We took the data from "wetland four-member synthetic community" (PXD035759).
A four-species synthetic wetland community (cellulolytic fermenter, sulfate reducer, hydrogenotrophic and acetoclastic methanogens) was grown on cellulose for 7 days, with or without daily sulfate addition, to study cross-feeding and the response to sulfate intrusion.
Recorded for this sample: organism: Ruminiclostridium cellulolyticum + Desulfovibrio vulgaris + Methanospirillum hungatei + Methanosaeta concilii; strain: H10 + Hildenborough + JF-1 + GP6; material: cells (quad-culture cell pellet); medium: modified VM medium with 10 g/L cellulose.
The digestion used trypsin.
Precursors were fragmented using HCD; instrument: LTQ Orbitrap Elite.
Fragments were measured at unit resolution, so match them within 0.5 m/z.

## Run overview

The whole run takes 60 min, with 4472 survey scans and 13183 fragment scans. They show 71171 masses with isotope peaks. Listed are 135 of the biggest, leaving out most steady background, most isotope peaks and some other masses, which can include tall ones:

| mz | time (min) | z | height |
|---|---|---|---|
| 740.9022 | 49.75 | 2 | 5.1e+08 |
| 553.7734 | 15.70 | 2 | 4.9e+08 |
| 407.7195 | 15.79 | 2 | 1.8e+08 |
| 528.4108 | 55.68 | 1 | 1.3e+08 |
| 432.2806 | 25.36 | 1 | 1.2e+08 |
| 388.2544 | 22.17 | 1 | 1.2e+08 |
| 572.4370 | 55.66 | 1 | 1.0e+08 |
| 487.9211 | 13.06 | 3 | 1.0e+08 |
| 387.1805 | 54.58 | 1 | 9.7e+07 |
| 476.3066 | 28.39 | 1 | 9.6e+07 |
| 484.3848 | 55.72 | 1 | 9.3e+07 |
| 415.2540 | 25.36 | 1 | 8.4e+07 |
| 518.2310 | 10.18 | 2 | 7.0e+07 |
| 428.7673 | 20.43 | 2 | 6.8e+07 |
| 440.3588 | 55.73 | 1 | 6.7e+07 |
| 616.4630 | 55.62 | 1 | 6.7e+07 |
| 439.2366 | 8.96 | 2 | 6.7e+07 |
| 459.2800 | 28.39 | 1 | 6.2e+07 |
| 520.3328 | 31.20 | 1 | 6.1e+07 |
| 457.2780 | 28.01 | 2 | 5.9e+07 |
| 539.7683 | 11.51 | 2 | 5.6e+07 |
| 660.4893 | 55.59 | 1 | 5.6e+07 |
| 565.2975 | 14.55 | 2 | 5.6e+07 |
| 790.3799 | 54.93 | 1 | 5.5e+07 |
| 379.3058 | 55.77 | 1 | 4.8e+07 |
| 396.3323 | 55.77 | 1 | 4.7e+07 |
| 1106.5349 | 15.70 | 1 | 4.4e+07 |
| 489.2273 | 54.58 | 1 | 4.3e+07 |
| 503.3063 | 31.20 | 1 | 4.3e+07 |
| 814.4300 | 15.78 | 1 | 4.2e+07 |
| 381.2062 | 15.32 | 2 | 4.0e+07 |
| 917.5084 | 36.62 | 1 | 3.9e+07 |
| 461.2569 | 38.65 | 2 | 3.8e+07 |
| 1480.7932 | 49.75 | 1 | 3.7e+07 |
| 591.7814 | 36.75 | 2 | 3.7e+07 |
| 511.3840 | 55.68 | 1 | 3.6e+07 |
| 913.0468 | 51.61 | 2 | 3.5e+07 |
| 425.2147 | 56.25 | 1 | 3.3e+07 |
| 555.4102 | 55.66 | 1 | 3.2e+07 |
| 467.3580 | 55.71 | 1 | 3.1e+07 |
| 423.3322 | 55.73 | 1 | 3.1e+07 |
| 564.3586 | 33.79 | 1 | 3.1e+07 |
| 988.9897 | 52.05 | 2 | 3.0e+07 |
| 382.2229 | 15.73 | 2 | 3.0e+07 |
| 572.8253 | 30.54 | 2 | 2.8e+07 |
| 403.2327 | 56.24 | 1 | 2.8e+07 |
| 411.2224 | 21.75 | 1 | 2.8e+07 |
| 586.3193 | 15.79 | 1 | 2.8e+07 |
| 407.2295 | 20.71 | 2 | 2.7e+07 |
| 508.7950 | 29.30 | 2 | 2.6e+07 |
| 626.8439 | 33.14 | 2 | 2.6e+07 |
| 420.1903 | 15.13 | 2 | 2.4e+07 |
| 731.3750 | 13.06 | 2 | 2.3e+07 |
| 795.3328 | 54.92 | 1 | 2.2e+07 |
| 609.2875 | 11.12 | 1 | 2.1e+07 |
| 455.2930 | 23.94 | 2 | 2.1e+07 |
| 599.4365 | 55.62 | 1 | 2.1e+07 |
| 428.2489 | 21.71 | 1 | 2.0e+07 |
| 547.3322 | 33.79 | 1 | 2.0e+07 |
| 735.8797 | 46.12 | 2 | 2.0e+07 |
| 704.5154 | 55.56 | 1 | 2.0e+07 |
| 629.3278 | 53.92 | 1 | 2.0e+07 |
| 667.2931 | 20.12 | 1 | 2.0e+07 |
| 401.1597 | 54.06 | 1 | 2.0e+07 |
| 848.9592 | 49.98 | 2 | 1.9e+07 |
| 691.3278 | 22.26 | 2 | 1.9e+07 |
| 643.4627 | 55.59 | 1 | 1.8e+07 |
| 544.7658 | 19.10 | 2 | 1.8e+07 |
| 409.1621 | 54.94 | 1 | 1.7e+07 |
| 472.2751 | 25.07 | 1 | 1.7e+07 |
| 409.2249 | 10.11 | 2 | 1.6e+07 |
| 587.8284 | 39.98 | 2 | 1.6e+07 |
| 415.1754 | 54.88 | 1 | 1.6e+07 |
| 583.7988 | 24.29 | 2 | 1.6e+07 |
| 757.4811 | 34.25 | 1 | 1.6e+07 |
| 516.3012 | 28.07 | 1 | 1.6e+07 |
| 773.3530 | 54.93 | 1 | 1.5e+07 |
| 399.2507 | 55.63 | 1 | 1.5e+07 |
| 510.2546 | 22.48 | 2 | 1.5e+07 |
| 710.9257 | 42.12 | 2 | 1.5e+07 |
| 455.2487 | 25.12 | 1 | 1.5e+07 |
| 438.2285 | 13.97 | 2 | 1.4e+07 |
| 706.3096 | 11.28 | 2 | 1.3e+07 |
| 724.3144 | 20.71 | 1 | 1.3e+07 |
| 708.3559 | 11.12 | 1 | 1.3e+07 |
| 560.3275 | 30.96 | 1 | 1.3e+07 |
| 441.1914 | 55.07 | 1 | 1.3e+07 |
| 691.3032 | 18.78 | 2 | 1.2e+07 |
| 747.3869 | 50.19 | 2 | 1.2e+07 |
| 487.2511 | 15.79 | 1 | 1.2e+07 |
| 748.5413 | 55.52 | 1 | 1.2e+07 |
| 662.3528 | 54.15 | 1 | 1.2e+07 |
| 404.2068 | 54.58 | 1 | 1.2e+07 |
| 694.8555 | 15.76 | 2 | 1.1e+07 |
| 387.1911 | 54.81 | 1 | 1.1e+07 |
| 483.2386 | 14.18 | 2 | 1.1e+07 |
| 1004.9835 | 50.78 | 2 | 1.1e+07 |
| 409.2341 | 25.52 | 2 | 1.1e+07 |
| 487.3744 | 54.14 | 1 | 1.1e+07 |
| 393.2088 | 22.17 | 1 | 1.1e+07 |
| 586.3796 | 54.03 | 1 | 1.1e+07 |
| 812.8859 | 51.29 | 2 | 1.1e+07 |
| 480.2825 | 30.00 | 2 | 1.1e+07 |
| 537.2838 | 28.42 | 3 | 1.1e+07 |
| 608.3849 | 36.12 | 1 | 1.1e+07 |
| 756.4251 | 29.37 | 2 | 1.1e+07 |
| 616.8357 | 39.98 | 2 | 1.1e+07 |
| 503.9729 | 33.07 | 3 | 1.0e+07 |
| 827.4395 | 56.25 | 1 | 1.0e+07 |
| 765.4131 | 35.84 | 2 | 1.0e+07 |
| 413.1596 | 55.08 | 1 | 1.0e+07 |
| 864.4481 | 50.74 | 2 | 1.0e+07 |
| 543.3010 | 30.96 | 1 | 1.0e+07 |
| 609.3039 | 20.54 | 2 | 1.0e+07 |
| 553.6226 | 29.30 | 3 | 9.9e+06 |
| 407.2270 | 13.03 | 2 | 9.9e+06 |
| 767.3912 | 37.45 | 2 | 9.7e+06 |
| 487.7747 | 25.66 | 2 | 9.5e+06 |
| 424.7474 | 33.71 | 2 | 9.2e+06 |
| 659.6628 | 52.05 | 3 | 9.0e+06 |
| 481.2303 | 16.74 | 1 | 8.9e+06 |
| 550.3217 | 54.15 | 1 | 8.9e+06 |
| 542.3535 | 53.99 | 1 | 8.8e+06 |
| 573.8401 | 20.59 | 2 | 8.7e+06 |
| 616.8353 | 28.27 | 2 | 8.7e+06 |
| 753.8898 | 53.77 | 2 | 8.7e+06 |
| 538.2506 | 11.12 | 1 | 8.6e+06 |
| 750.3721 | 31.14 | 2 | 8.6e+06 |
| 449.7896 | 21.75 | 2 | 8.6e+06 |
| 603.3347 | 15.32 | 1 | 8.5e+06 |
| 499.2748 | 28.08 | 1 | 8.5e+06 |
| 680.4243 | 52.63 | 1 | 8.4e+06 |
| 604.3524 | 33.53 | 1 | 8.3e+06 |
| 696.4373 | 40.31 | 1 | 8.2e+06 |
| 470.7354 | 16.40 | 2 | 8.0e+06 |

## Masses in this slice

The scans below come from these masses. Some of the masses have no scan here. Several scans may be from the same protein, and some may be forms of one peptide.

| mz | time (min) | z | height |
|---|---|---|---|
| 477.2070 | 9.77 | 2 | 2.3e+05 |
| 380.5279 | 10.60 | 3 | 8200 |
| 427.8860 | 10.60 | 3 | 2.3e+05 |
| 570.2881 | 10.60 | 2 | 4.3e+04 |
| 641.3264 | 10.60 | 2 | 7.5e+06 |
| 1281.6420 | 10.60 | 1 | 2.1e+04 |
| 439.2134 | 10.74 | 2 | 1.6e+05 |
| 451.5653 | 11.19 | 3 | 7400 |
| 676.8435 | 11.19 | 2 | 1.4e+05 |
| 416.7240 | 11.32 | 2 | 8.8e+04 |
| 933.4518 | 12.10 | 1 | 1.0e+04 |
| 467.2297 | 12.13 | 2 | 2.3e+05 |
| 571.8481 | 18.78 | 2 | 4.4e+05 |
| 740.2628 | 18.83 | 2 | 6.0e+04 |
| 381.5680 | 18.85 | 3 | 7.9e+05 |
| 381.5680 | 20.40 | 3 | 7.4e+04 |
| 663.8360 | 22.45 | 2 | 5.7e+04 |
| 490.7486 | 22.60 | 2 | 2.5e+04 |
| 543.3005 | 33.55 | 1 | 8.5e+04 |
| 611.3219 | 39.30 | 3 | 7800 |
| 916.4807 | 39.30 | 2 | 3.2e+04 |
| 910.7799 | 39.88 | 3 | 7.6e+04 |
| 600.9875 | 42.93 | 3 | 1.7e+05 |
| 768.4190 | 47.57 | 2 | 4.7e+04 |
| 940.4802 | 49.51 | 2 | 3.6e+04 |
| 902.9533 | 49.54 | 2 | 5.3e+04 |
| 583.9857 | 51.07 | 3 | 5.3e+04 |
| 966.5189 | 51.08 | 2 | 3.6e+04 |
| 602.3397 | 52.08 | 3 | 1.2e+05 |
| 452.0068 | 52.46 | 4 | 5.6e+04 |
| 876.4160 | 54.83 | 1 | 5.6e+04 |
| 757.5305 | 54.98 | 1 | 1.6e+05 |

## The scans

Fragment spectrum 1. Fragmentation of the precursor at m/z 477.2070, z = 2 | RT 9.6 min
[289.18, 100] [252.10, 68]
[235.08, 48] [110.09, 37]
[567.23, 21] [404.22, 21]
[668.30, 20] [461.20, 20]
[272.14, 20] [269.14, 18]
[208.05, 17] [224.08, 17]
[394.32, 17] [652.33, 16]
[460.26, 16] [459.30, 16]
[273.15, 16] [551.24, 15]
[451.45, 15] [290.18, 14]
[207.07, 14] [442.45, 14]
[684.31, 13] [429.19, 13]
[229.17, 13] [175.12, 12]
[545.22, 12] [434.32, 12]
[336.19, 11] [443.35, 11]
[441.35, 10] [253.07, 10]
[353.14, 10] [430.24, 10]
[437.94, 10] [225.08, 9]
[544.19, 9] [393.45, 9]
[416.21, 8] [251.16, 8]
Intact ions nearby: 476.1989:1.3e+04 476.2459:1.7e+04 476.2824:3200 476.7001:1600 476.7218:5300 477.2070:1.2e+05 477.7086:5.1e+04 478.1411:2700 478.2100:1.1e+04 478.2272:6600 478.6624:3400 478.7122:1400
Marked peaks: 175.12 -> y1+, 289.18 -> b2+, 404.22 -> b3+, 551.24 -> b4+, 272.14 -> y2-H2O+ or b2-NH3+
Leading candidate: [Acetyl]-M[Oxidation]VDM[Oxidation]IDR
Certainty: leaning

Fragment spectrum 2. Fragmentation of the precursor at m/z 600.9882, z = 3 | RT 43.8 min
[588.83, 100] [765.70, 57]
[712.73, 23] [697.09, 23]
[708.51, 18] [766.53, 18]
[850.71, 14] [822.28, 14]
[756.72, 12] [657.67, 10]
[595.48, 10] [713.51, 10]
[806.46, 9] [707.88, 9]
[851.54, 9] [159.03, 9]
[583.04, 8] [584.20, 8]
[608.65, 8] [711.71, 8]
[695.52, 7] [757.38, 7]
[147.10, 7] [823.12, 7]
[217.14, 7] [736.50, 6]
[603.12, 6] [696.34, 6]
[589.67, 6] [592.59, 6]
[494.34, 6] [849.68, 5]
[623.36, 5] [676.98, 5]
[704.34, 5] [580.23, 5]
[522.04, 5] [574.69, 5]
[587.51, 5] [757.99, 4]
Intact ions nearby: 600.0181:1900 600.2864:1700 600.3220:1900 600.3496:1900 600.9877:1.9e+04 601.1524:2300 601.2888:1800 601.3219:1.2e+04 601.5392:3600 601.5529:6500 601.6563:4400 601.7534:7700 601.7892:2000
Marked peaks: 147.10 -> y1+, 494.34 -> y4+, 623.36 -> y5+, 736.50 -> y6+, 849.68 -> y7+, 657.67 -> y11++, 707.88 -> y12++, 765.70 -> y13++, 822.28 -> y14++, 850.71 -> y15++, 159.03 -> b2+
Leading candidate: TGIDTVNNHIIEFSIK
Certainty: confident

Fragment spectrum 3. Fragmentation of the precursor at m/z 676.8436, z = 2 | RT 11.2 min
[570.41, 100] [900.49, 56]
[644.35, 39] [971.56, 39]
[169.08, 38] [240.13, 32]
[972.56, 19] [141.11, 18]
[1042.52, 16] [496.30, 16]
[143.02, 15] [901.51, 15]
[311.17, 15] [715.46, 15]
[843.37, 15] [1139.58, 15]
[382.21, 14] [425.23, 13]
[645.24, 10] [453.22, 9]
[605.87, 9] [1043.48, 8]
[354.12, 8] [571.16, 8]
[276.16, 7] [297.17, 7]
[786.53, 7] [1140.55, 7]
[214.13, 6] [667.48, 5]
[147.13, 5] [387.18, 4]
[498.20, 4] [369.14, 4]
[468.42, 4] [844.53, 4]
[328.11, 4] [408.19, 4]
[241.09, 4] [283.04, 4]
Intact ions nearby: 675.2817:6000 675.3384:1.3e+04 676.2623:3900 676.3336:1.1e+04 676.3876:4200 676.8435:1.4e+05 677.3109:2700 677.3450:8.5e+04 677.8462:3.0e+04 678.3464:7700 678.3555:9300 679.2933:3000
Marked peaks: 147.13 -> y1+, 276.16 -> y2+, 644.35 -> y6+, 715.46 -> y7+, 786.53 -> y8+, 843.37 -> y9+, 900.49 -> y10+, 971.56 -> y11+, 1042.52 -> y12+, 1139.58 -> y13+, 570.41 -> y13++, 605.87 -> y14++, 143.02 -> b2+, 214.13 -> b3+, 311.17 -> b4+, 382.21 -> b5+, 453.22 -> b6+, 387.18 -> y3-H2O+, 283.04 -> a4+, 354.12 -> a5+, 425.23 -> a6+, 645.24 -> y6+ 13C, 844.53 -> y9+ 13C, 901.51 -> y10+ 13C, 972.56 -> y11+ 13C, 1043.48 -> y12+ 13C, 1140.55 -> y13+ 13C
Leading candidate: AAAPAAGGAAPAAEEK
Certainty: confident

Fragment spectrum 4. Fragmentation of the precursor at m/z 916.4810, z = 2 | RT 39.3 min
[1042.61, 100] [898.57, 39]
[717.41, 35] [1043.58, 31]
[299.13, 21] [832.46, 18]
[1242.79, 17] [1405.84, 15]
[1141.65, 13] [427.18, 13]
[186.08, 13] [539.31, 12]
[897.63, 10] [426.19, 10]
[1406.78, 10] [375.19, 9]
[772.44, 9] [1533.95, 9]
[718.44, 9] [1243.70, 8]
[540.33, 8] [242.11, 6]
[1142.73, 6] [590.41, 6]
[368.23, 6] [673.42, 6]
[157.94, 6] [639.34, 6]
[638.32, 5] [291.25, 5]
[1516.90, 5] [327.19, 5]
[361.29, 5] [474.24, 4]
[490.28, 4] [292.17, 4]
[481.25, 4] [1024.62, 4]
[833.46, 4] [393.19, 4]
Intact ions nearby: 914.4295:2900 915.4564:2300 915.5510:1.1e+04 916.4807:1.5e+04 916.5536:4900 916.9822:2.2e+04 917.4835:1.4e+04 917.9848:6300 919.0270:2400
Marked peaks: 361.29 -> y3+, 490.28 -> y4+, 717.41 -> y7+, 832.46 -> y8+, 1042.61 -> y10+, 1141.65 -> y11+, 1242.79 -> y12+, 1405.84 -> y13+, 1533.95 -> y14+, 186.08 -> b2+, 299.13 -> b3+, 427.18 -> b4+, 590.41 -> b5+, 1024.62 -> y10-H2O+, 1516.90 -> y14-NH3+, 673.42 -> b6-H2O+, 772.44 -> b7-H2O+, 718.44 -> y7+ 13C, 833.46 -> y8+ 13C, 1043.58 -> y10+ 13C, 1142.73 -> y11+ 13C, 1406.78 -> y13+ 13C
Leading candidate: NAIQYTVPIDGAVESVR
Certainty: confident

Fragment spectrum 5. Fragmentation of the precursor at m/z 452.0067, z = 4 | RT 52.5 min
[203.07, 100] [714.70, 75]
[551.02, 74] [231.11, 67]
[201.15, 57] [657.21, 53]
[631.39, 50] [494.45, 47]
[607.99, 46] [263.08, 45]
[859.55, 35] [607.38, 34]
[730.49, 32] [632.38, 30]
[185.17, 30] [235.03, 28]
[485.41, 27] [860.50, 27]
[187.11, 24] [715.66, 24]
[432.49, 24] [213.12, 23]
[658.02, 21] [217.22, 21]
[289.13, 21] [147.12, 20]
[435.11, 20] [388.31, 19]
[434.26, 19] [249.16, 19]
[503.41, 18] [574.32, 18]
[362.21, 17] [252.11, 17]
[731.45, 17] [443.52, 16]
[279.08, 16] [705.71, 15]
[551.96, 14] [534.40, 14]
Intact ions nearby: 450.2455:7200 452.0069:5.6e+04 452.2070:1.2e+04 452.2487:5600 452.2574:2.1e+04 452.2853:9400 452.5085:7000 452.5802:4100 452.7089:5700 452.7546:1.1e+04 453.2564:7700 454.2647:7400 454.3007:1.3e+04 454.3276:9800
Marked peaks: 147.12 -> y1+, 388.31 -> y3+, 503.41 -> y4+, 252.11 -> y4++, 631.39 -> y6+, 730.49 -> y7+, 859.55 -> y8+, 494.45 -> y9++, 551.02 -> y10++, 607.38 -> y11++, 657.21 -> y12++, 714.70 -> y13++, 231.11 -> b2+, 213.12 -> b2-H2O+, 203.07 -> a2+, 485.41 -> y4-H2O+ or y9-H2O++, 574.32 -> y5+ or b5-H2O+, 731.45 -> y7+ 13C
Leading candidate: TEFDVILKEVGADKIK
Certainty: confident

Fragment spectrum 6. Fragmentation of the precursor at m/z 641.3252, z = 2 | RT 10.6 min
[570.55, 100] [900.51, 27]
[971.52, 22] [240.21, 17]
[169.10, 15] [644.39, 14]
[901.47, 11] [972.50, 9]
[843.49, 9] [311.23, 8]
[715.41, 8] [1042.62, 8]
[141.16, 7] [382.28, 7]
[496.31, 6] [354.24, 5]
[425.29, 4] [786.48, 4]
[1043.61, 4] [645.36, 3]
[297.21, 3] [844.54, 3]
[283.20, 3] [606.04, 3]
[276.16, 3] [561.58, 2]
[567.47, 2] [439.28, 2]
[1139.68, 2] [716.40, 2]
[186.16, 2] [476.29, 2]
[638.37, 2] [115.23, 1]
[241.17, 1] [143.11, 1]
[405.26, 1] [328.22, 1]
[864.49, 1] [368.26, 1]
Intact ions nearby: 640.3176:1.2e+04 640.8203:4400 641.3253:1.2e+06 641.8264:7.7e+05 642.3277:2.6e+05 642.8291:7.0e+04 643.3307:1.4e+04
Against scan 3, the neutral mass is about 71.04 Da lighter. Shared peaks include scan 3's y8+, y9+, y10+, y11+, y12+, y13+, y13++ and y14++. Shifted by that mass: that scan's b4+ to 240.21 (b3+ here), b5+ to 311.23 (b4+ here), b6+ to 382.28 (b5+ here).
Marked peaks: 276.16 -> y2+, 405.26 -> y3+, 476.29 -> y4+, 644.39 -> y6+, 715.41 -> y7+, 786.48 -> y8+, 843.49 -> y9+, 900.51 -> y10+, 971.52 -> y11+, 1042.62 -> y12+, 1139.68 -> y13+, 570.55 -> y13++, 606.04 -> y14++, 143.11 -> b2+, 240.21 -> b3+, 311.23 -> b4+, 382.28 -> b5+, 439.28 -> b6+, 496.31 -> b7+, 567.47 -> b8+, 638.37 -> b9+, 115.23 -> a2+, 283.20 -> a4+, 354.24 -> a5+, 645.36 -> y6+ 13C, 716.40 -> y7+ 13C, 844.54 -> y9+ 13C, 901.47 -> y10+ 13C, 972.50 -> y11+ 13C, 1043.61 -> y12+ 13C
Leading candidate: AAPAAGGAAPAAEEK
Certainty: confident

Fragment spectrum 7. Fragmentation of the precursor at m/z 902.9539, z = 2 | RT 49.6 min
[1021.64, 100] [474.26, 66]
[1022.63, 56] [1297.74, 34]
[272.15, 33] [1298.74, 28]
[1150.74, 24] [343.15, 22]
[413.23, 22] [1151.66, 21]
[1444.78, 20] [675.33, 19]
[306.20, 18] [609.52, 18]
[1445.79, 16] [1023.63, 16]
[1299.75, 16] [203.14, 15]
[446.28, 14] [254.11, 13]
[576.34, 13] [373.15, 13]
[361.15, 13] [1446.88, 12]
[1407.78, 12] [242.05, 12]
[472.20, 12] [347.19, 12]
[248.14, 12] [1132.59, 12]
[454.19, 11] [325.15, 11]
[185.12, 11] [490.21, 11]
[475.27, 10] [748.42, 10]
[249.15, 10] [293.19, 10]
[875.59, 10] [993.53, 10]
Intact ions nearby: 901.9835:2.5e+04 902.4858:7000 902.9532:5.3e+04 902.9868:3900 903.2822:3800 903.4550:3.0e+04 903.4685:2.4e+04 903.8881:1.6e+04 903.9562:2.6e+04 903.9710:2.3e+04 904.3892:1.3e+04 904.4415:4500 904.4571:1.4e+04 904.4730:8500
Marked peaks: 248.14 -> y2+, 347.19 -> y3+, 446.28 -> y4+, 609.52 -> y5+, 1021.64 -> y9+, 1150.74 -> y10+, 1297.74 -> y11+, 1444.78 -> y12+, 203.14 -> b2+, 361.15 -> b4+, 1132.59 -> y10-H2O+, 185.12 -> b2-H2O+, 272.15 -> b3-H2O+, 343.15 -> b4-H2O+, 490.21 -> b5-H2O+, 1022.63 -> y9+ 13C, 1151.66 -> y10+ 13C, 1298.74 -> y11+ 13C, 1445.79 -> y12+ 13C
Leading candidate: TTSAFFEPSLDYVVTK
Certainty: confident

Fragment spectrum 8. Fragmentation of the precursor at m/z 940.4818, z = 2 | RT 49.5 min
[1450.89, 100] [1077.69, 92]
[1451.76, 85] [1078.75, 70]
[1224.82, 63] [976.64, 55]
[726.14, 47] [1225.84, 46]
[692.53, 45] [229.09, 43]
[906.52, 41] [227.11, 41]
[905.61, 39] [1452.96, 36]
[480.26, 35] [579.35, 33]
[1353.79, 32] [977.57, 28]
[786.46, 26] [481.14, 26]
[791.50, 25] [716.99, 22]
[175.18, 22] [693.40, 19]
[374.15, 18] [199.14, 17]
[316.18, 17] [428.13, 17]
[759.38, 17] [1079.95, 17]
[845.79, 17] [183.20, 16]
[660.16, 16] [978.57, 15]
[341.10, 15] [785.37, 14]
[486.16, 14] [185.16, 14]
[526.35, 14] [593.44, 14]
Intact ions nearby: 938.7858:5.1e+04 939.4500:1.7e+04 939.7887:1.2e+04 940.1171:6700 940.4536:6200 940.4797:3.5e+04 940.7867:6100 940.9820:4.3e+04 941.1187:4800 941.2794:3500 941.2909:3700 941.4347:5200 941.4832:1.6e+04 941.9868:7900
Marked peaks: 175.18 -> y1+, 480.26 -> y4+, 579.35 -> y5+, 692.53 -> y6+, 791.50 -> y7+, 905.61 -> y8+, 976.64 -> y9+, 1077.69 -> y10+, 1224.82 -> y11+, 1353.79 -> y12+, 1450.89 -> y13+, 726.14 -> y13++, 229.09 -> b2+, 316.18 -> b3+, 716.99 -> y13-H2O++, 785.37 -> b7-H2O+, 786.46 -> b7-NH3+, 693.40 -> y6+ 13C, 977.57 -> y9+ 13C, 1078.75 -> y10+ 13C, 1225.84 -> y11+ 13C, 1451.76 -> y13+ 13C
Leading candidate: LDSNPEFTANVLVAYAR
Certainty: confident

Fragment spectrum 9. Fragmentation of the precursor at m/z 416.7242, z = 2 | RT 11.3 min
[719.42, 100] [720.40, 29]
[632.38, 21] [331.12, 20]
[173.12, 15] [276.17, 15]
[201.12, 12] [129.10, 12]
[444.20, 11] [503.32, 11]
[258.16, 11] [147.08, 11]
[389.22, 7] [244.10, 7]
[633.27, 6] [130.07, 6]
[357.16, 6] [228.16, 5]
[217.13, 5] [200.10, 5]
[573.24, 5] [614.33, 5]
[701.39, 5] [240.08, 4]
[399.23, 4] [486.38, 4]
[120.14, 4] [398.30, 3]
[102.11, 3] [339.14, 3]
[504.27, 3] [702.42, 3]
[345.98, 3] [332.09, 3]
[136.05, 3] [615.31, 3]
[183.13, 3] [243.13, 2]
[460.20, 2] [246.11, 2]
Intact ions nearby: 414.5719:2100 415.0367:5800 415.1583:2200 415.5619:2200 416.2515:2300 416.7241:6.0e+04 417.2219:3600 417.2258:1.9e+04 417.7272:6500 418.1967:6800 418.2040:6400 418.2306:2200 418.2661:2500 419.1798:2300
Marked peaks: 147.08 -> y1+, 276.17 -> y2+, 389.22 -> y3+, 503.32 -> y4+, 632.38 -> y5+, 719.42 -> y6+, 201.12 -> b2+, 444.20 -> b4+, 129.10 -> y1-H2O+, 258.16 -> y2-H2O+, 614.33 -> y5-H2O+, 701.39 -> y6-H2O+, 183.13 -> b2-H2O+, 173.12 -> a2+, 504.27 -> y4+ 13C, 633.27 -> y5+ 13C, 720.40 -> y6+ 13C
Leading candidate: ISENIEK
Certainty: confident

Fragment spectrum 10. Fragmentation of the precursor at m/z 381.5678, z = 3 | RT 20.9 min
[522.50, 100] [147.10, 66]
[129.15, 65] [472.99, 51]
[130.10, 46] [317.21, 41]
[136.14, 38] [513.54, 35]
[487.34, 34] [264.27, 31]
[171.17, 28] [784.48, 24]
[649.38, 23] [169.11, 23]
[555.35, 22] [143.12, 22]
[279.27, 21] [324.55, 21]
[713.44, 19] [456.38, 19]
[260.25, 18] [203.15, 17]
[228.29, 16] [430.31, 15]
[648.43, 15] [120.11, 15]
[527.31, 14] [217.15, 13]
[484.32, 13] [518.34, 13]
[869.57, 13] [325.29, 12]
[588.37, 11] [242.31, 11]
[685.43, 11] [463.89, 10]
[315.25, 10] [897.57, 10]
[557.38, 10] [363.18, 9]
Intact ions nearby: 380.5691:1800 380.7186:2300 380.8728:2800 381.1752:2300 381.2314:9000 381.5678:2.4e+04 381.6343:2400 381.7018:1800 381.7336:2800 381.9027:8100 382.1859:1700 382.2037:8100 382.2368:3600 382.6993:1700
Marked peaks: 147.10 -> y1+, 260.25 -> y2+, 317.21 -> y3+, 430.31 -> y4+, 487.34 -> y5+, 588.37 -> y6+, 472.99 -> y9++, 522.50 -> y10++, 484.32 -> b4+, 555.35 -> b5+, 713.44 -> b7+, 129.15 -> y1-H2O+, 463.89 -> y9-H2O++, 171.17 -> a2+
Leading candidate: VVREATGLGLK
Certainty: confident

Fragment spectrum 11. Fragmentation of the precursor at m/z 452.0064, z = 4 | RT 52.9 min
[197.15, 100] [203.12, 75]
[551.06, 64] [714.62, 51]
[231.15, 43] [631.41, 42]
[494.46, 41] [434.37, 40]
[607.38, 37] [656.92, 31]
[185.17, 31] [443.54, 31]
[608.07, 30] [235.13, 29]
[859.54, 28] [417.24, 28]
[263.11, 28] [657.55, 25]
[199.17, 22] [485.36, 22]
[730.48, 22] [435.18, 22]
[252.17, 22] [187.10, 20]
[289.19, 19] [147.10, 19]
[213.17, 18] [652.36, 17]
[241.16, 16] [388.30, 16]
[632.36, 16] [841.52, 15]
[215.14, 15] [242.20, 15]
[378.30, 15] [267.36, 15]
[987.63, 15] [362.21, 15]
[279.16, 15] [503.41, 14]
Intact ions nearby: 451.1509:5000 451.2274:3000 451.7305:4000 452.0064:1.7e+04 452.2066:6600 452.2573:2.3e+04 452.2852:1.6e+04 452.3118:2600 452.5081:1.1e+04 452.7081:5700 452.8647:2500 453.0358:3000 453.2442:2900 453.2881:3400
The same precursor as scan 5 and at about the same time. Shared peaks include that scan's y6+, y7+, y8+, y9++, y10++, y11++, y12++ and y13++.
Marked peaks: 147.10 -> y1+, 388.30 -> y3+, 503.41 -> y4+, 252.17 -> y4++, 631.41 -> y6+, 730.48 -> y7+, 859.54 -> y8+, 987.63 -> y9+, 494.46 -> y9++, 551.06 -> y10++, 607.38 -> y11++, 656.92 -> y12++, 714.62 -> y13++, 231.15 -> b2+, 378.30 -> b3+, 841.52 -> y8-H2O+, 213.17 -> b2-H2O+, 203.12 -> a2+, 485.36 -> y4-H2O+ or y9-H2O++, 632.36 -> y6+ 13C
Leading candidate: TEFDVILKEVGADKIK
Certainty: confident

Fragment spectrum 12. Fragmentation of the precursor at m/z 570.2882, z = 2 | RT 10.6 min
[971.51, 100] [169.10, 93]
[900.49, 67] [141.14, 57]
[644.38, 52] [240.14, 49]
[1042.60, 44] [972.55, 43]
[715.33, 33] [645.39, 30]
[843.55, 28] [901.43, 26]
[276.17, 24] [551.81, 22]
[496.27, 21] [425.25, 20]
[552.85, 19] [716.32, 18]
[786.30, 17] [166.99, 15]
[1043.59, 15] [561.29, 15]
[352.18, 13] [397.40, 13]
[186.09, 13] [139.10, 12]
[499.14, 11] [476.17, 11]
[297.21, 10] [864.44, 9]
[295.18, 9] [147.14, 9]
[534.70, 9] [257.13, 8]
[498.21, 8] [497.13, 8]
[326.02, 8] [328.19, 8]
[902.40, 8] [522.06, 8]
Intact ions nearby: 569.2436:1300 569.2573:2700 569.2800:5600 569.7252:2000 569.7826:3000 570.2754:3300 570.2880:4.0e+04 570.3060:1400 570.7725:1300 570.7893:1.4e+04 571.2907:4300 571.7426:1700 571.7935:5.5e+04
Compared with scan 6, the neutral mass is about 142.07 Da lighter. The two peak together, so the shorter may have broken off the longer in the ion source. Shared peaks include scan 6's y4+, y6+, y7+, y8+, y9+, y10+, y11+ and y12+. Moved by the same mass: scan 6's b4+ to 169.10 (b2+ here), b5+ to 240.14 (b3+ here), b6+ to 297.21 (b4+ here), b8+ to 425.25 (b6+ here), b9+ to 496.27 (b7+ here).
Marked peaks: 147.14 -> y1+, 276.17 -> y2+, 476.17 -> y4+, 644.38 -> y6+, 715.33 -> y7+, 786.30 -> y8+, 843.55 -> y9+, 900.49 -> y10+, 971.51 -> y11+, 1042.60 -> y12+, 522.06 -> y12++, 169.10 -> b2+, 240.14 -> b3+, 297.21 -> b4+, 425.25 -> b6+, 496.27 -> b7+, 864.44 -> b11+, 141.14 -> a2+, 326.02 -> a5+, 561.29 -> parent-H2O++, 497.13 -> b7+ 13C, 716.32 -> y7+ 13C, 901.43 -> y10+ 13C, 972.55 -> y11+ 13C, 1043.59 -> y12+ 13C
Leading candidate: PAAGGAAPAAEEK
Certainty: confident

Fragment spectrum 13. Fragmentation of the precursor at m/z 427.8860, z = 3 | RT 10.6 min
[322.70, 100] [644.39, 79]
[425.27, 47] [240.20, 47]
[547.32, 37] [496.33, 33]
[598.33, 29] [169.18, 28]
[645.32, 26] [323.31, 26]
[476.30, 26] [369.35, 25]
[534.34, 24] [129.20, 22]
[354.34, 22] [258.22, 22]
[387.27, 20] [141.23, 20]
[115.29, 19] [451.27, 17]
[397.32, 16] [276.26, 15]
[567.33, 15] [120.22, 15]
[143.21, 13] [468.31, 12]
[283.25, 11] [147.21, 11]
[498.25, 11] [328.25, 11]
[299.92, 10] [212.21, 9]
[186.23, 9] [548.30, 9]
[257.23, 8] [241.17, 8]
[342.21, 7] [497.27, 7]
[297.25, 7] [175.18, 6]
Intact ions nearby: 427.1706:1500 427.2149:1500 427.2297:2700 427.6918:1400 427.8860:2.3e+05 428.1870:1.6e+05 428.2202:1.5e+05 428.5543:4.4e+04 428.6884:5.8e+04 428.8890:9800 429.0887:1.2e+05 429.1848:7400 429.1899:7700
The same neutral mass as scan 6, at another charge and at about the same time. Shared peaks include that scan's b2+, b3+, b7+, b8+, y2+, y4+ and y6+.
Marked peaks: 147.21 -> y1+, 276.26 -> y2+, 476.30 -> y4+, 547.32 -> y5+, 644.39 -> y6+, 322.70 -> y6++, 143.21 -> b2+, 240.20 -> b3+, 496.33 -> b7+, 567.33 -> b8+, 129.20 -> y1-H2O+, 258.22 -> y2-H2O+, 387.27 -> y3-H2O+, 212.21 -> a3+, 283.25 -> a4+, 497.27 -> b7+ 13C, 548.30 -> y5+ 13C, 645.32 -> y6+ 13C
Leading candidate: AAPAAGGAAPAAEEK
Certainty: confident

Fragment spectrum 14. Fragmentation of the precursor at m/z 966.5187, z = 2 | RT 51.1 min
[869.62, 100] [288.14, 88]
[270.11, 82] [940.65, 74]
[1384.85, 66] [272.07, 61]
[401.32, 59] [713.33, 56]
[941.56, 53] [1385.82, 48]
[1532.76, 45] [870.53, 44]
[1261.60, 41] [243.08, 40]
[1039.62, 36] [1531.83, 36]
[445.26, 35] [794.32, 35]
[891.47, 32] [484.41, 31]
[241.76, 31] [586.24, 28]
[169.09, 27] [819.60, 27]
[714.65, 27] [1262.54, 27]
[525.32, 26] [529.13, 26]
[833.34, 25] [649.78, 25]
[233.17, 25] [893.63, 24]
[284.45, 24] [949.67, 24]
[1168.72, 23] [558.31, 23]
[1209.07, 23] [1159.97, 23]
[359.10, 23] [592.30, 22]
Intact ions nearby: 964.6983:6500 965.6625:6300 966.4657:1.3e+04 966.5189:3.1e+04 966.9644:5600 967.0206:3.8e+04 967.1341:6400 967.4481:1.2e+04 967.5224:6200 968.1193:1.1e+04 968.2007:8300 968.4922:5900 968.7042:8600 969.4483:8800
Marked peaks: 445.26 -> y4+, 558.31 -> y5+, 869.62 -> y8+, 940.65 -> y9+, 1039.62 -> y10+, 1168.72 -> y11+, 1384.85 -> y13+, 1531.83 -> y14+, 288.14 -> b3+, 401.32 -> b4+, 893.63 -> b8+, 270.11 -> b3-H2O+, 870.53 -> y8+ 13C, 941.56 -> y9+ 13C, 1385.82 -> y13+ 13C
Leading candidate: SSLIFTDEVAPVDILGQK
Certainty: confident

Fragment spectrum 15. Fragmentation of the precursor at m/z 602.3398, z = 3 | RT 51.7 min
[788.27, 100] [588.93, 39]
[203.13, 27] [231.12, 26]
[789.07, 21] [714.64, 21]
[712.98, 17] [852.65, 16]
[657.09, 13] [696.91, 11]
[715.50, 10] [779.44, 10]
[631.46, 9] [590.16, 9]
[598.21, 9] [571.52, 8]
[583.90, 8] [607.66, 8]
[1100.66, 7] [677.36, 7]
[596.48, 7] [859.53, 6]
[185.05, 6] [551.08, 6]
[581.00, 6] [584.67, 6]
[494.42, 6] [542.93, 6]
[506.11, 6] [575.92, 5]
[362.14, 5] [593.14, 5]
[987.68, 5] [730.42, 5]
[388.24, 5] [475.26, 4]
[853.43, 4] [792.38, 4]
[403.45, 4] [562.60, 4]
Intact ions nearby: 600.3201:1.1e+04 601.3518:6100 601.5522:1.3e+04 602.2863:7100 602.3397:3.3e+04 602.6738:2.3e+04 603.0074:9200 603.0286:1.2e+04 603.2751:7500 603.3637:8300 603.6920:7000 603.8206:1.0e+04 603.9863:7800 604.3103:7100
Same neutral mass as scan 5, in a different charge state. The peaks in common include scan 5's y3+, y6+, y7+, y8+, y9++, y10++, y12++ and y13++.
Marked peaks: 388.24 -> y3+, 631.46 -> y6+, 730.42 -> y7+, 859.53 -> y8+, 987.68 -> y9+, 494.42 -> y9++, 1100.66 -> y10+, 551.08 -> y10++, 657.09 -> y12++, 714.64 -> y13++, 788.27 -> y14++, 852.65 -> y15++, 231.12 -> b2+, 475.26 -> b4-H2O+, 203.13 -> a2+, 677.36 -> a6+, 779.44 -> y14-NH3++ or y14-H2O++, 596.48 -> parent-H2O+++
Leading candidate: TEFDVILKEVGADKIK
Certainty: confident

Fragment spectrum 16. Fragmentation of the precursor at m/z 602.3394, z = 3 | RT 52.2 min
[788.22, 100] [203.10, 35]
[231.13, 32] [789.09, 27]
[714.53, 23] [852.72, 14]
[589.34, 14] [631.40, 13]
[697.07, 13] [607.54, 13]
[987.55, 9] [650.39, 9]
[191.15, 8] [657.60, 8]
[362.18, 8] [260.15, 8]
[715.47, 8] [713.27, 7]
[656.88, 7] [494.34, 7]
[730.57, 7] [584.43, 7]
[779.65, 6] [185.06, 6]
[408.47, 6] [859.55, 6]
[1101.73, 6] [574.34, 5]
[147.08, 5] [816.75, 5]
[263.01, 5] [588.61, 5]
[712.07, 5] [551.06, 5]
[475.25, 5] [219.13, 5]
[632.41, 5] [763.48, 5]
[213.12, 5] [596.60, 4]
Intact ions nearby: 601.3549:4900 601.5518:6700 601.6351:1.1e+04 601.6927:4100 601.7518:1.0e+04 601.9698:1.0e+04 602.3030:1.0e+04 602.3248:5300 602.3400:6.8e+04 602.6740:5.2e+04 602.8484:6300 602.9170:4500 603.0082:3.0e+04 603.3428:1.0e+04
Same neutral mass as scan 11, at another charge. The peaks in common include that scan's y6+, y7+, y8+, y9+, y9++, y10++, y12++ and y13++.
Marked peaks: 147.08 -> y1+, 260.15 -> y2+, 631.40 -> y6+, 730.57 -> y7+, 859.55 -> y8+, 987.55 -> y9+, 494.34 -> y9++, 551.06 -> y10++, 656.88 -> y12++, 714.53 -> y13++, 788.22 -> y14++, 852.72 -> y15++, 231.13 -> b2+, 213.12 -> b2-H2O+, 475.25 -> b4-H2O+, 203.10 -> a2+, 607.54 -> y11++ or b11-H2O++, 596.60 -> parent-H2O+++, 632.41 -> y6+ 13C
Leading candidate: TEFDVILKEVGADKIK
Certainty: confident

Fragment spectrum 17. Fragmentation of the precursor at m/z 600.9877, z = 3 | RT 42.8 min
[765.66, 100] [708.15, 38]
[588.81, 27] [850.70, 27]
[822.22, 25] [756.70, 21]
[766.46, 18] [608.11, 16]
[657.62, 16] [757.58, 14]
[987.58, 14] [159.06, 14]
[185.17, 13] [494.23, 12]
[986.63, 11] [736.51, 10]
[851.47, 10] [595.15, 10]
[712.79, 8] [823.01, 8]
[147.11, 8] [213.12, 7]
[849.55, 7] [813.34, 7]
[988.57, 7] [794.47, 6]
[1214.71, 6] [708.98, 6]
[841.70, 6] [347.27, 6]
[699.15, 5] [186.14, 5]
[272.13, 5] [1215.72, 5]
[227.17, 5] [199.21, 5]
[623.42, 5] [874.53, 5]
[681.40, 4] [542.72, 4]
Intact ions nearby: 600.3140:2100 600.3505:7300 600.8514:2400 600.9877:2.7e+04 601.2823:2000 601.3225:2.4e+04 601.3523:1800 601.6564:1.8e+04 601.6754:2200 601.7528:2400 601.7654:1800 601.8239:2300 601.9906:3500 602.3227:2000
The same precursor as scan 2. The peaks in common include that scan's y5+, y6+, y7+, y11++, y12++, y13++, y14++ and y15++.
Marked peaks: 147.11 -> y1+, 347.27 -> y3+, 494.23 -> y4+, 623.42 -> y5+, 736.51 -> y6+, 849.55 -> y7+, 986.63 -> y8+, 1214.71 -> y10+, 608.11 -> y10++, 657.62 -> y11++, 708.15 -> y12++, 765.66 -> y13++, 822.22 -> y14++, 850.70 -> y15++, 159.06 -> b2+, 272.13 -> b3+, 756.70 -> y13-H2O++, 841.70 -> y15-H2O++, 595.15 -> parent-H2O+++, 1215.72 -> y10+ 13C
Leading candidate: TGIDTVNNHIIEFSIK
Certainty: confident

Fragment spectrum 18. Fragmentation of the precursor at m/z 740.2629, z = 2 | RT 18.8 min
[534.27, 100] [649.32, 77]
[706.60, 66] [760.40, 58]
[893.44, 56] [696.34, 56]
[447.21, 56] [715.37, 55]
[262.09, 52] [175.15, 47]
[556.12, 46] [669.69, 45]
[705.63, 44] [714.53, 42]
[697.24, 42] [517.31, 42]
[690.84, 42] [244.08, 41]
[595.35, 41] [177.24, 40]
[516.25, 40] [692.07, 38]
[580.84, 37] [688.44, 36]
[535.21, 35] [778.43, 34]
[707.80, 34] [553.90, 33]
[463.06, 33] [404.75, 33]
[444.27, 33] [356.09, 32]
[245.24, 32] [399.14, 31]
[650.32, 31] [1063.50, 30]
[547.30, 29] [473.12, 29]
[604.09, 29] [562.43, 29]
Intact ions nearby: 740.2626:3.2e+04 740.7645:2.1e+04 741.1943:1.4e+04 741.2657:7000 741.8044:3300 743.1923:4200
Marked peaks: none
Leading candidate: no reliable match

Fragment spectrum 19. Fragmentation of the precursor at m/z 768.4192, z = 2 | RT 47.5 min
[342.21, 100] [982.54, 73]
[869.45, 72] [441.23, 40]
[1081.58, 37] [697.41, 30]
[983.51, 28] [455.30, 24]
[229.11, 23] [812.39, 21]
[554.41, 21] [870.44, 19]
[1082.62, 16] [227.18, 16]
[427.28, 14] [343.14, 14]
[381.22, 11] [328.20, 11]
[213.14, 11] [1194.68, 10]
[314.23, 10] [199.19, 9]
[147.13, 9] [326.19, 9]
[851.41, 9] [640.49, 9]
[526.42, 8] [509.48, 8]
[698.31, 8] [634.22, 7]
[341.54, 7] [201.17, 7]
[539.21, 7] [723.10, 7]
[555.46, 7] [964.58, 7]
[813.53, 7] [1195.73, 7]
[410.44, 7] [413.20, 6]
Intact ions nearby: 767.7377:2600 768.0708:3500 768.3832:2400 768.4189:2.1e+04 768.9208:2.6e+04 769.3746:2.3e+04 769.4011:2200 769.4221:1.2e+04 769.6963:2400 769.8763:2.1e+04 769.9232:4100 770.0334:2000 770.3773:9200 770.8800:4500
Marked peaks: 147.13 -> y1+, 381.22 -> y3+, 539.21 -> y5+, 640.49 -> y6+, 697.41 -> y7+, 812.39 -> y8+, 869.45 -> y9+, 982.54 -> y10+, 1081.58 -> y11+, 1194.68 -> y12+, 229.11 -> b2+, 342.21 -> b3+, 455.30 -> b4+, 554.41 -> b5+, 851.41 -> y9-H2O+, 964.58 -> y10-H2O+, 314.23 -> a3+, 427.28 -> a4+, 526.42 -> a5+, 555.46 -> b5+ 13C, 698.31 -> y7+ 13C, 813.53 -> y8+ 13C, 870.44 -> y9+ 13C, 983.51 -> y10+ 13C, 1082.62 -> y11+ 13C, 1195.73 -> y12+ 13C
Leading candidate: IDLLVLGN[Deamidated]GTGTYAK
Certainty: confident

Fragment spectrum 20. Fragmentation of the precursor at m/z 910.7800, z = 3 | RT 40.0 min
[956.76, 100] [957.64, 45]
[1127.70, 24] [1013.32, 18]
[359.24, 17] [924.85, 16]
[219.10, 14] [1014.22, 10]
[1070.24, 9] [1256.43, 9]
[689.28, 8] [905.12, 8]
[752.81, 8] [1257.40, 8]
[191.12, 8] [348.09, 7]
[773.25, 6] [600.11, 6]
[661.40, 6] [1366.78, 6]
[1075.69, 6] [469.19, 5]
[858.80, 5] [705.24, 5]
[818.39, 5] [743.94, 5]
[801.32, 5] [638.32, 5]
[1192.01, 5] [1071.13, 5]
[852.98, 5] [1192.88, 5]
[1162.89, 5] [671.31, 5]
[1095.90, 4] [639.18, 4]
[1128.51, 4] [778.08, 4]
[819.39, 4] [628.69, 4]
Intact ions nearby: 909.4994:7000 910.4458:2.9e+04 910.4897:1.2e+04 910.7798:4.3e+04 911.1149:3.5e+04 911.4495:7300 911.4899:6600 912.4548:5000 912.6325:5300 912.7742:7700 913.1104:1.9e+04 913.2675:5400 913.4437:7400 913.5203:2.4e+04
Marked peaks: 359.24 -> y3+, 1075.69 -> y9+, 1366.78 -> y12+, 752.81 -> y13++, 858.80 -> y15++, 956.76 -> y17++, 638.32 -> y17+++, 1013.32 -> y18++, 1070.24 -> y19++, 1256.43 -> y22++, 219.10 -> b2+, 348.09 -> b3+, 705.24 -> b6+, 818.39 -> b7+, 801.32 -> b7-NH3+, 191.12 -> a2+
Leading candidate: FAEENNIPVVIHGM[Oxidation]SPTQYNLPDK with an M+1 precursor
Certainty: fairly confident

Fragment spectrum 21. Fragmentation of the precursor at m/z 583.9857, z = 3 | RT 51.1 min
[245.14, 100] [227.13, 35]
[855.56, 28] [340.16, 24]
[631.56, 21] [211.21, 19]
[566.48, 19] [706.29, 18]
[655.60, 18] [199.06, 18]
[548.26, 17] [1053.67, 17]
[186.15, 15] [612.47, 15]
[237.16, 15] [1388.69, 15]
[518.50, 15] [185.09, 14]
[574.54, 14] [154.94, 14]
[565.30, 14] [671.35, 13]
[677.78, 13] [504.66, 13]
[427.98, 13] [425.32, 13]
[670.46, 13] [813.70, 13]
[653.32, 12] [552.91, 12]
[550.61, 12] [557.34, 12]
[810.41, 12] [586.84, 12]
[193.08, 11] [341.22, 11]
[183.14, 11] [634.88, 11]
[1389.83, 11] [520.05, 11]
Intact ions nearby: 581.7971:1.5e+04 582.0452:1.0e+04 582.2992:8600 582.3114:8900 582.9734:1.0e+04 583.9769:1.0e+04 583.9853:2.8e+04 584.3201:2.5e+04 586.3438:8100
Marked peaks: none
Leading candidate: no reliable match

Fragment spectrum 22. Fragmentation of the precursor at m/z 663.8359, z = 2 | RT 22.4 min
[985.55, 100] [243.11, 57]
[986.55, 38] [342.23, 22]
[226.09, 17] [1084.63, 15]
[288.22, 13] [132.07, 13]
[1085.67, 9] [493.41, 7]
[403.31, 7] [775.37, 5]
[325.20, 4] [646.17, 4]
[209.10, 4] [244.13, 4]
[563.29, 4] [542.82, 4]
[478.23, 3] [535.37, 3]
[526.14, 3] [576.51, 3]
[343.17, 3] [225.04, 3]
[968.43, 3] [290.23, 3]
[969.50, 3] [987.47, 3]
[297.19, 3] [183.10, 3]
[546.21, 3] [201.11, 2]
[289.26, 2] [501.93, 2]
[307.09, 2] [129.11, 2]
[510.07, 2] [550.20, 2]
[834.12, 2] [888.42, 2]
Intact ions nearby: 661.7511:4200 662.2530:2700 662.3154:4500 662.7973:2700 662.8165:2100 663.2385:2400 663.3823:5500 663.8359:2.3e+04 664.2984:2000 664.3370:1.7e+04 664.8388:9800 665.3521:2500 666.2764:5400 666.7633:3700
Marked peaks: 290.23 -> y2+, 403.31 -> y3+, 775.37 -> y6+, 888.42 -> y7+, 985.55 -> y8+, 493.41 -> y8++, 1084.63 -> y9+, 542.82 -> y9++, 243.11 -> b2+, 342.23 -> b3+, 968.43 -> y8-NH3+, 225.04 -> b2-H2O+, 226.09 -> b2-NH3+, 325.20 -> b3-NH3+, 535.37 -> b5-NH3+, 986.55 -> y8+ 13C, 1085.67 -> y9+ 13C
Leading candidate: NQVPINEEIRD
Certainty: confident

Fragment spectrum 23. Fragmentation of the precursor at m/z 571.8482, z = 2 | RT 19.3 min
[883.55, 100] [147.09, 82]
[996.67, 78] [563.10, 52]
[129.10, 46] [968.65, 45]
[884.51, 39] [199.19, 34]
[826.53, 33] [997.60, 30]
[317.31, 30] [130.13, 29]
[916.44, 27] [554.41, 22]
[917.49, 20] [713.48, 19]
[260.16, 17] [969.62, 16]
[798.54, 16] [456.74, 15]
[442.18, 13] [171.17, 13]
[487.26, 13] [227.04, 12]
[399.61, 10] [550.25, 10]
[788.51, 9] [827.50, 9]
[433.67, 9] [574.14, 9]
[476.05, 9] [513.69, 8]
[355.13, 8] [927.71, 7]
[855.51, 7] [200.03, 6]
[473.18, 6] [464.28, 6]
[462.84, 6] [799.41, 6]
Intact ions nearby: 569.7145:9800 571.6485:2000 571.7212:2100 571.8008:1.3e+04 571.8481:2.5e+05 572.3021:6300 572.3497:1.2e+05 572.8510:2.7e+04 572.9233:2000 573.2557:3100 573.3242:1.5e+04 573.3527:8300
Same neutral mass as scan 10, in a different charge state, but 2 min earlier. Recurring here: scan 10's b7+, y1+, y2+, y3+ and y5+.
Marked peaks: 147.09 -> y1+, 260.16 -> y2+, 317.31 -> y3+, 487.26 -> y5+, 788.51 -> y8+, 199.19 -> b2+, 355.13 -> b3+, 713.48 -> b7+, 826.53 -> b8+, 883.55 -> b9+, 996.67 -> b10+, 129.10 -> y1-H2O+, 927.71 -> y9-NH3+, 171.17 -> a2+, 798.54 -> a8+, 855.51 -> a9+, 563.10 -> parent-H2O++, 827.50 -> b8+ 13C, 884.51 -> b9+ 13C, 997.60 -> b10+ 13C
Leading candidate: VVREATGLGLK
Certainty: confident

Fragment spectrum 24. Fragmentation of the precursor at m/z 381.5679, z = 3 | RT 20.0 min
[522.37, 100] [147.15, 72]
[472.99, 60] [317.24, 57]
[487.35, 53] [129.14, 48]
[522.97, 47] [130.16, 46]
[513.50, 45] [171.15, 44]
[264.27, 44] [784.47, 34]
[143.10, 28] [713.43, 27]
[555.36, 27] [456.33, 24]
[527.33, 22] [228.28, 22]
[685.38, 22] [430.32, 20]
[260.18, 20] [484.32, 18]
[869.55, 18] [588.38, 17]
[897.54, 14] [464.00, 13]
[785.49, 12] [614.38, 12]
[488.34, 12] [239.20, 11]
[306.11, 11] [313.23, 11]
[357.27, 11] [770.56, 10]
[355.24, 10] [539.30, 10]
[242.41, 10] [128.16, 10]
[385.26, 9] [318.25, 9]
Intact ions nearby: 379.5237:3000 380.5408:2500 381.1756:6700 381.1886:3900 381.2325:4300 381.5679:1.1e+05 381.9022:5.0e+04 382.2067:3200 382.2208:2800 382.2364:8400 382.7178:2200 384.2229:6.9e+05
Same neutral mass as scan 23, at another charge. The peaks in common include that scan's b3+, b7+, y1+, y2+, y3+ and y5+.
Marked peaks: 147.15 -> y1+, 260.18 -> y2+, 317.24 -> y3+, 430.32 -> y4+, 487.35 -> y5+, 588.38 -> y6+, 472.99 -> y9++, 522.37 -> y10++, 355.24 -> b3+, 484.32 -> b4+, 555.36 -> b5+, 713.43 -> b7+, 357.27 -> b7++, 129.14 -> y1-H2O+, 464.00 -> y9-H2O++, 513.50 -> y10-H2O++, 171.15 -> a2+, 456.33 -> a4+, 488.34 -> y5+ 13C
Leading candidate: VVREATGLGLK
Certainty: confident

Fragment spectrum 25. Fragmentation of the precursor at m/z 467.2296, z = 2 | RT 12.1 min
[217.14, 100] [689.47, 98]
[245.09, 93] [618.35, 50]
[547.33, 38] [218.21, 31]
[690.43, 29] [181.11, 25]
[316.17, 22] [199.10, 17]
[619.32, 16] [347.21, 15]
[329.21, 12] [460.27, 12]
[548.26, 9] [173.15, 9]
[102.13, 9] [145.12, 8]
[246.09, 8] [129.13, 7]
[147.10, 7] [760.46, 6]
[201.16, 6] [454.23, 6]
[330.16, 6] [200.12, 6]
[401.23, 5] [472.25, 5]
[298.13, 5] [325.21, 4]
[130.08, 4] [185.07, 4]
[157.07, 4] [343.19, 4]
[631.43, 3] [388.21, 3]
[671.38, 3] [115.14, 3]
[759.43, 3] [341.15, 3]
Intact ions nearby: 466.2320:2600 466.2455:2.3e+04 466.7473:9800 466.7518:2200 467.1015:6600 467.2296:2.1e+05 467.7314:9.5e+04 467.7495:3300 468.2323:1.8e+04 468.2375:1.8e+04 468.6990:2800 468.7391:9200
Marked peaks: 147.10 -> y1+, 218.21 -> y2+, 347.21 -> y3+, 460.27 -> y4+, 547.33 -> y5+, 618.35 -> y6+, 689.47 -> y7+, 245.09 -> b2+, 316.17 -> b3+, 129.13 -> y1-H2O+, 201.16 -> y2-NH3+, 329.21 -> y3-H2O+, 671.38 -> y7-H2O+, 298.13 -> b3-H2O+, 217.14 -> a2+, 759.43 -> a8+, 548.26 -> y5+ 13C, 619.32 -> y6+ 13C, 690.43 -> y7+ 13C
Leading candidate: DEAASIEAK
Certainty: confident

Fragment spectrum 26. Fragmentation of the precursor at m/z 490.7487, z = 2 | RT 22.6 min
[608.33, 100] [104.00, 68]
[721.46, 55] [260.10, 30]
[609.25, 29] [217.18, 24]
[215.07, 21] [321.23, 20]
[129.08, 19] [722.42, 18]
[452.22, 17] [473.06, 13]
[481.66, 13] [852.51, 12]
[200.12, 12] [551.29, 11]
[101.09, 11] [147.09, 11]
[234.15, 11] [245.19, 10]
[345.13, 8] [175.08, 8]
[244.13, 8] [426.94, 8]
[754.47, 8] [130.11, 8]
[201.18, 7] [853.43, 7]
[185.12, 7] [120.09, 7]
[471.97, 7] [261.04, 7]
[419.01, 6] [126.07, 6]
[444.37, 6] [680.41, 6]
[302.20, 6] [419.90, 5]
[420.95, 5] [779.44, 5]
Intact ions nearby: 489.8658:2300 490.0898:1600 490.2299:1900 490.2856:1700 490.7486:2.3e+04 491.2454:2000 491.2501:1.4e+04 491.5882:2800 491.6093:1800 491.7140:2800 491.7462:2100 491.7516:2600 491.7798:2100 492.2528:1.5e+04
Marked peaks: 147.09 -> y1+, 234.15 -> y2+, 321.23 -> y3+, 452.22 -> y4+, 551.29 -> y5+, 608.33 -> y6+, 721.46 -> y7+, 852.51 -> y8+, 426.94 -> y8++, 129.08 -> b2+, 260.10 -> b3+, 217.18 -> y2-NH3+, 101.09 -> a2+, 345.13 -> a4+, 481.66 -> parent-H2O++, 104.00 -> imm. M, 609.25 -> y6+ 13C, 722.42 -> y7+ 13C, 853.43 -> y8+ 13C
Leading candidate: GAMLGVMSSK
Certainty: confident

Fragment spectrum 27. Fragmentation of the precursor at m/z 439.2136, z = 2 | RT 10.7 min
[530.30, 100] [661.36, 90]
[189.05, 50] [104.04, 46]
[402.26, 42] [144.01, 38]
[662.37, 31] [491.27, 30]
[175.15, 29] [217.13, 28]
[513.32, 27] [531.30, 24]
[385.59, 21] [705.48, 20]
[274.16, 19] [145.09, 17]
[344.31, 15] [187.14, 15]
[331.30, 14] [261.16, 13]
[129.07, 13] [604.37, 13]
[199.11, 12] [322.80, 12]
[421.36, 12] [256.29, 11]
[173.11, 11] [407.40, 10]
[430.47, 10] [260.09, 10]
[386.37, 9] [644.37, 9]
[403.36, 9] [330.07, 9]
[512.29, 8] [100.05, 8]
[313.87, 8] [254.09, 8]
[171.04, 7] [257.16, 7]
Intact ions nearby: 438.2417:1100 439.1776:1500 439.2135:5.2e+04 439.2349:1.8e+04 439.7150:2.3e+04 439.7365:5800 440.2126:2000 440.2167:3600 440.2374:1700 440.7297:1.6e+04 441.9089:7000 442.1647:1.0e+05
Marked peaks: 175.15 -> y1+, 274.16 -> y2+, 402.26 -> y3+, 530.30 -> y4+, 661.36 -> y5+, 331.30 -> y5++, 217.13 -> b2+, 604.37 -> b5+, 513.32 -> y4-NH3+, 644.37 -> y5-NH3+, 199.11 -> b2-H2O+, 330.07 -> b3-H2O+, 189.05 -> a2+, 430.47 -> parent-H2O++, 104.04 -> imm. M, 403.36 -> y3+ 13C, 531.30 -> y4+ 13C, 662.37 -> y5+ 13C
Leading candidate: DTMQQVR
Certainty: confident

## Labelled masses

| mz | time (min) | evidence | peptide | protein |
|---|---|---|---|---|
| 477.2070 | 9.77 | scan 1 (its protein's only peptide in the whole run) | [Acetyl]-M[Oxidation]VDM[Oxidation]IDR (uncertain) | DNA polymerase I, putative (F4BY16), if the peptide is right (rests on one peptide) |
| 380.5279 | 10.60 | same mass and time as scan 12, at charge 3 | PAAGGAAPAAEEK | rplL |
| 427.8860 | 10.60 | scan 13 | AAPAAGGAAPAAEEK | rplL |
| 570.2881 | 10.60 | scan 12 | PAAGGAAPAAEEK | rplL |
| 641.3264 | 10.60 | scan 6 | AAPAAGGAAPAAEEK | rplL |
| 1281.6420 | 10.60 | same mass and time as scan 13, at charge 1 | AAPAAGGAAPAAEEK | rplL |
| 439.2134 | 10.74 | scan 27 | DTMQQVR | glyQS |
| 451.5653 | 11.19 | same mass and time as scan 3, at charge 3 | AAAPAAGGAAPAAEEK | rplL |
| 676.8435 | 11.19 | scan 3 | AAAPAAGGAAPAAEEK | rplL |
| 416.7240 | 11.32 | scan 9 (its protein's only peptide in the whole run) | ISENIEK | der (rests on one peptide) |
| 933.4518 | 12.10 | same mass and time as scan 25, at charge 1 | DEAASIEAK | rplL |
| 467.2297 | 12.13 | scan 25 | DEAASIEAK | rplL |
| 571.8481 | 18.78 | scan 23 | VVREATGLGLK | rplL |
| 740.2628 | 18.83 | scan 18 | unassigned | - |
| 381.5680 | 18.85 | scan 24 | VVREATGLGLK | rplL |
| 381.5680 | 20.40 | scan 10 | VVREATGLGLK | rplL |
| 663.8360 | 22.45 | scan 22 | NQVPINEEIRD | infC |
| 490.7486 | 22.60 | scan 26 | GAMLGVMSSK | infC |
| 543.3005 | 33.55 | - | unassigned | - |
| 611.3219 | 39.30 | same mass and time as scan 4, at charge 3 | NAIQYTVPIDGAVESVR | Meso-diaminopimelate D-dehydrogenase (B8I696) |
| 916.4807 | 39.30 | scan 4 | NAIQYTVPIDGAVESVR | Meso-diaminopimelate D-dehydrogenase (B8I696) |
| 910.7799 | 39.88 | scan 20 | FAEENNIPVVIHGM[Oxidation]SPTQYNLPDK with an M+1 precursor | Asparagine synthetase domain-containing protein (B8I986) |
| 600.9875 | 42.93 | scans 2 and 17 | TGIDTVNNHIIEFSIK | Meso-diaminopimelate D-dehydrogenase (B8I696) |
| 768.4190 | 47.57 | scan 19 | IDLLVLGN[Deamidated]GTGTYAK | PABS domain-containing protein (B8I449) |
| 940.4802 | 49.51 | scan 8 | LDSNPEFTANVLVAYAR | Meso-diaminopimelate D-dehydrogenase (B8I696) |
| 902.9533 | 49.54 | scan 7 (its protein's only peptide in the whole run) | TTSAFFEPSLDYVVTK | carB (rests on one peptide) |
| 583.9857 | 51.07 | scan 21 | unassigned | - |
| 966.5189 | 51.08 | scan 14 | SSLIFTDEVAPVDILGQK | PABS domain-containing protein (B8I449) |
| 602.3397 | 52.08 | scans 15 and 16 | TEFDVILKEVGADKIK | rplL |
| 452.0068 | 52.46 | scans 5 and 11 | TEFDVILKEVGADKIK | rplL |
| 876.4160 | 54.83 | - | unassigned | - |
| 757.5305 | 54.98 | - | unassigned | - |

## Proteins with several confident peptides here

- Scans 2, 4, 8 and 17: 3 peptides of Meso-diaminopimelate D-dehydrogenase (Ccel_2533, B8I696). These scans cover residues 169-185 and 260-292 of its 329 residues.
- Scans 3, 5, 6, 10, 11, 12, 13, 15, 16, 23, 24 and 25: 6 peptides of Large ribosomal subunit protein bL12 (rplL, B8I5N1). These scans cover residues 43-74, 78-88 and 108-116 of its 127 residues.
- Scans 14 and 19: 2 peptides of PABS domain-containing protein (Ccel_2138, B8I449). These scans cover residues 296-310 and 484-501 of its 533 residues.
- Scans 22 and 26: 2 peptides of Translation initiation factor IF-3 (infC, B8I6V5). These scans cover residues 9-19 and 29-38 of its 176 residues.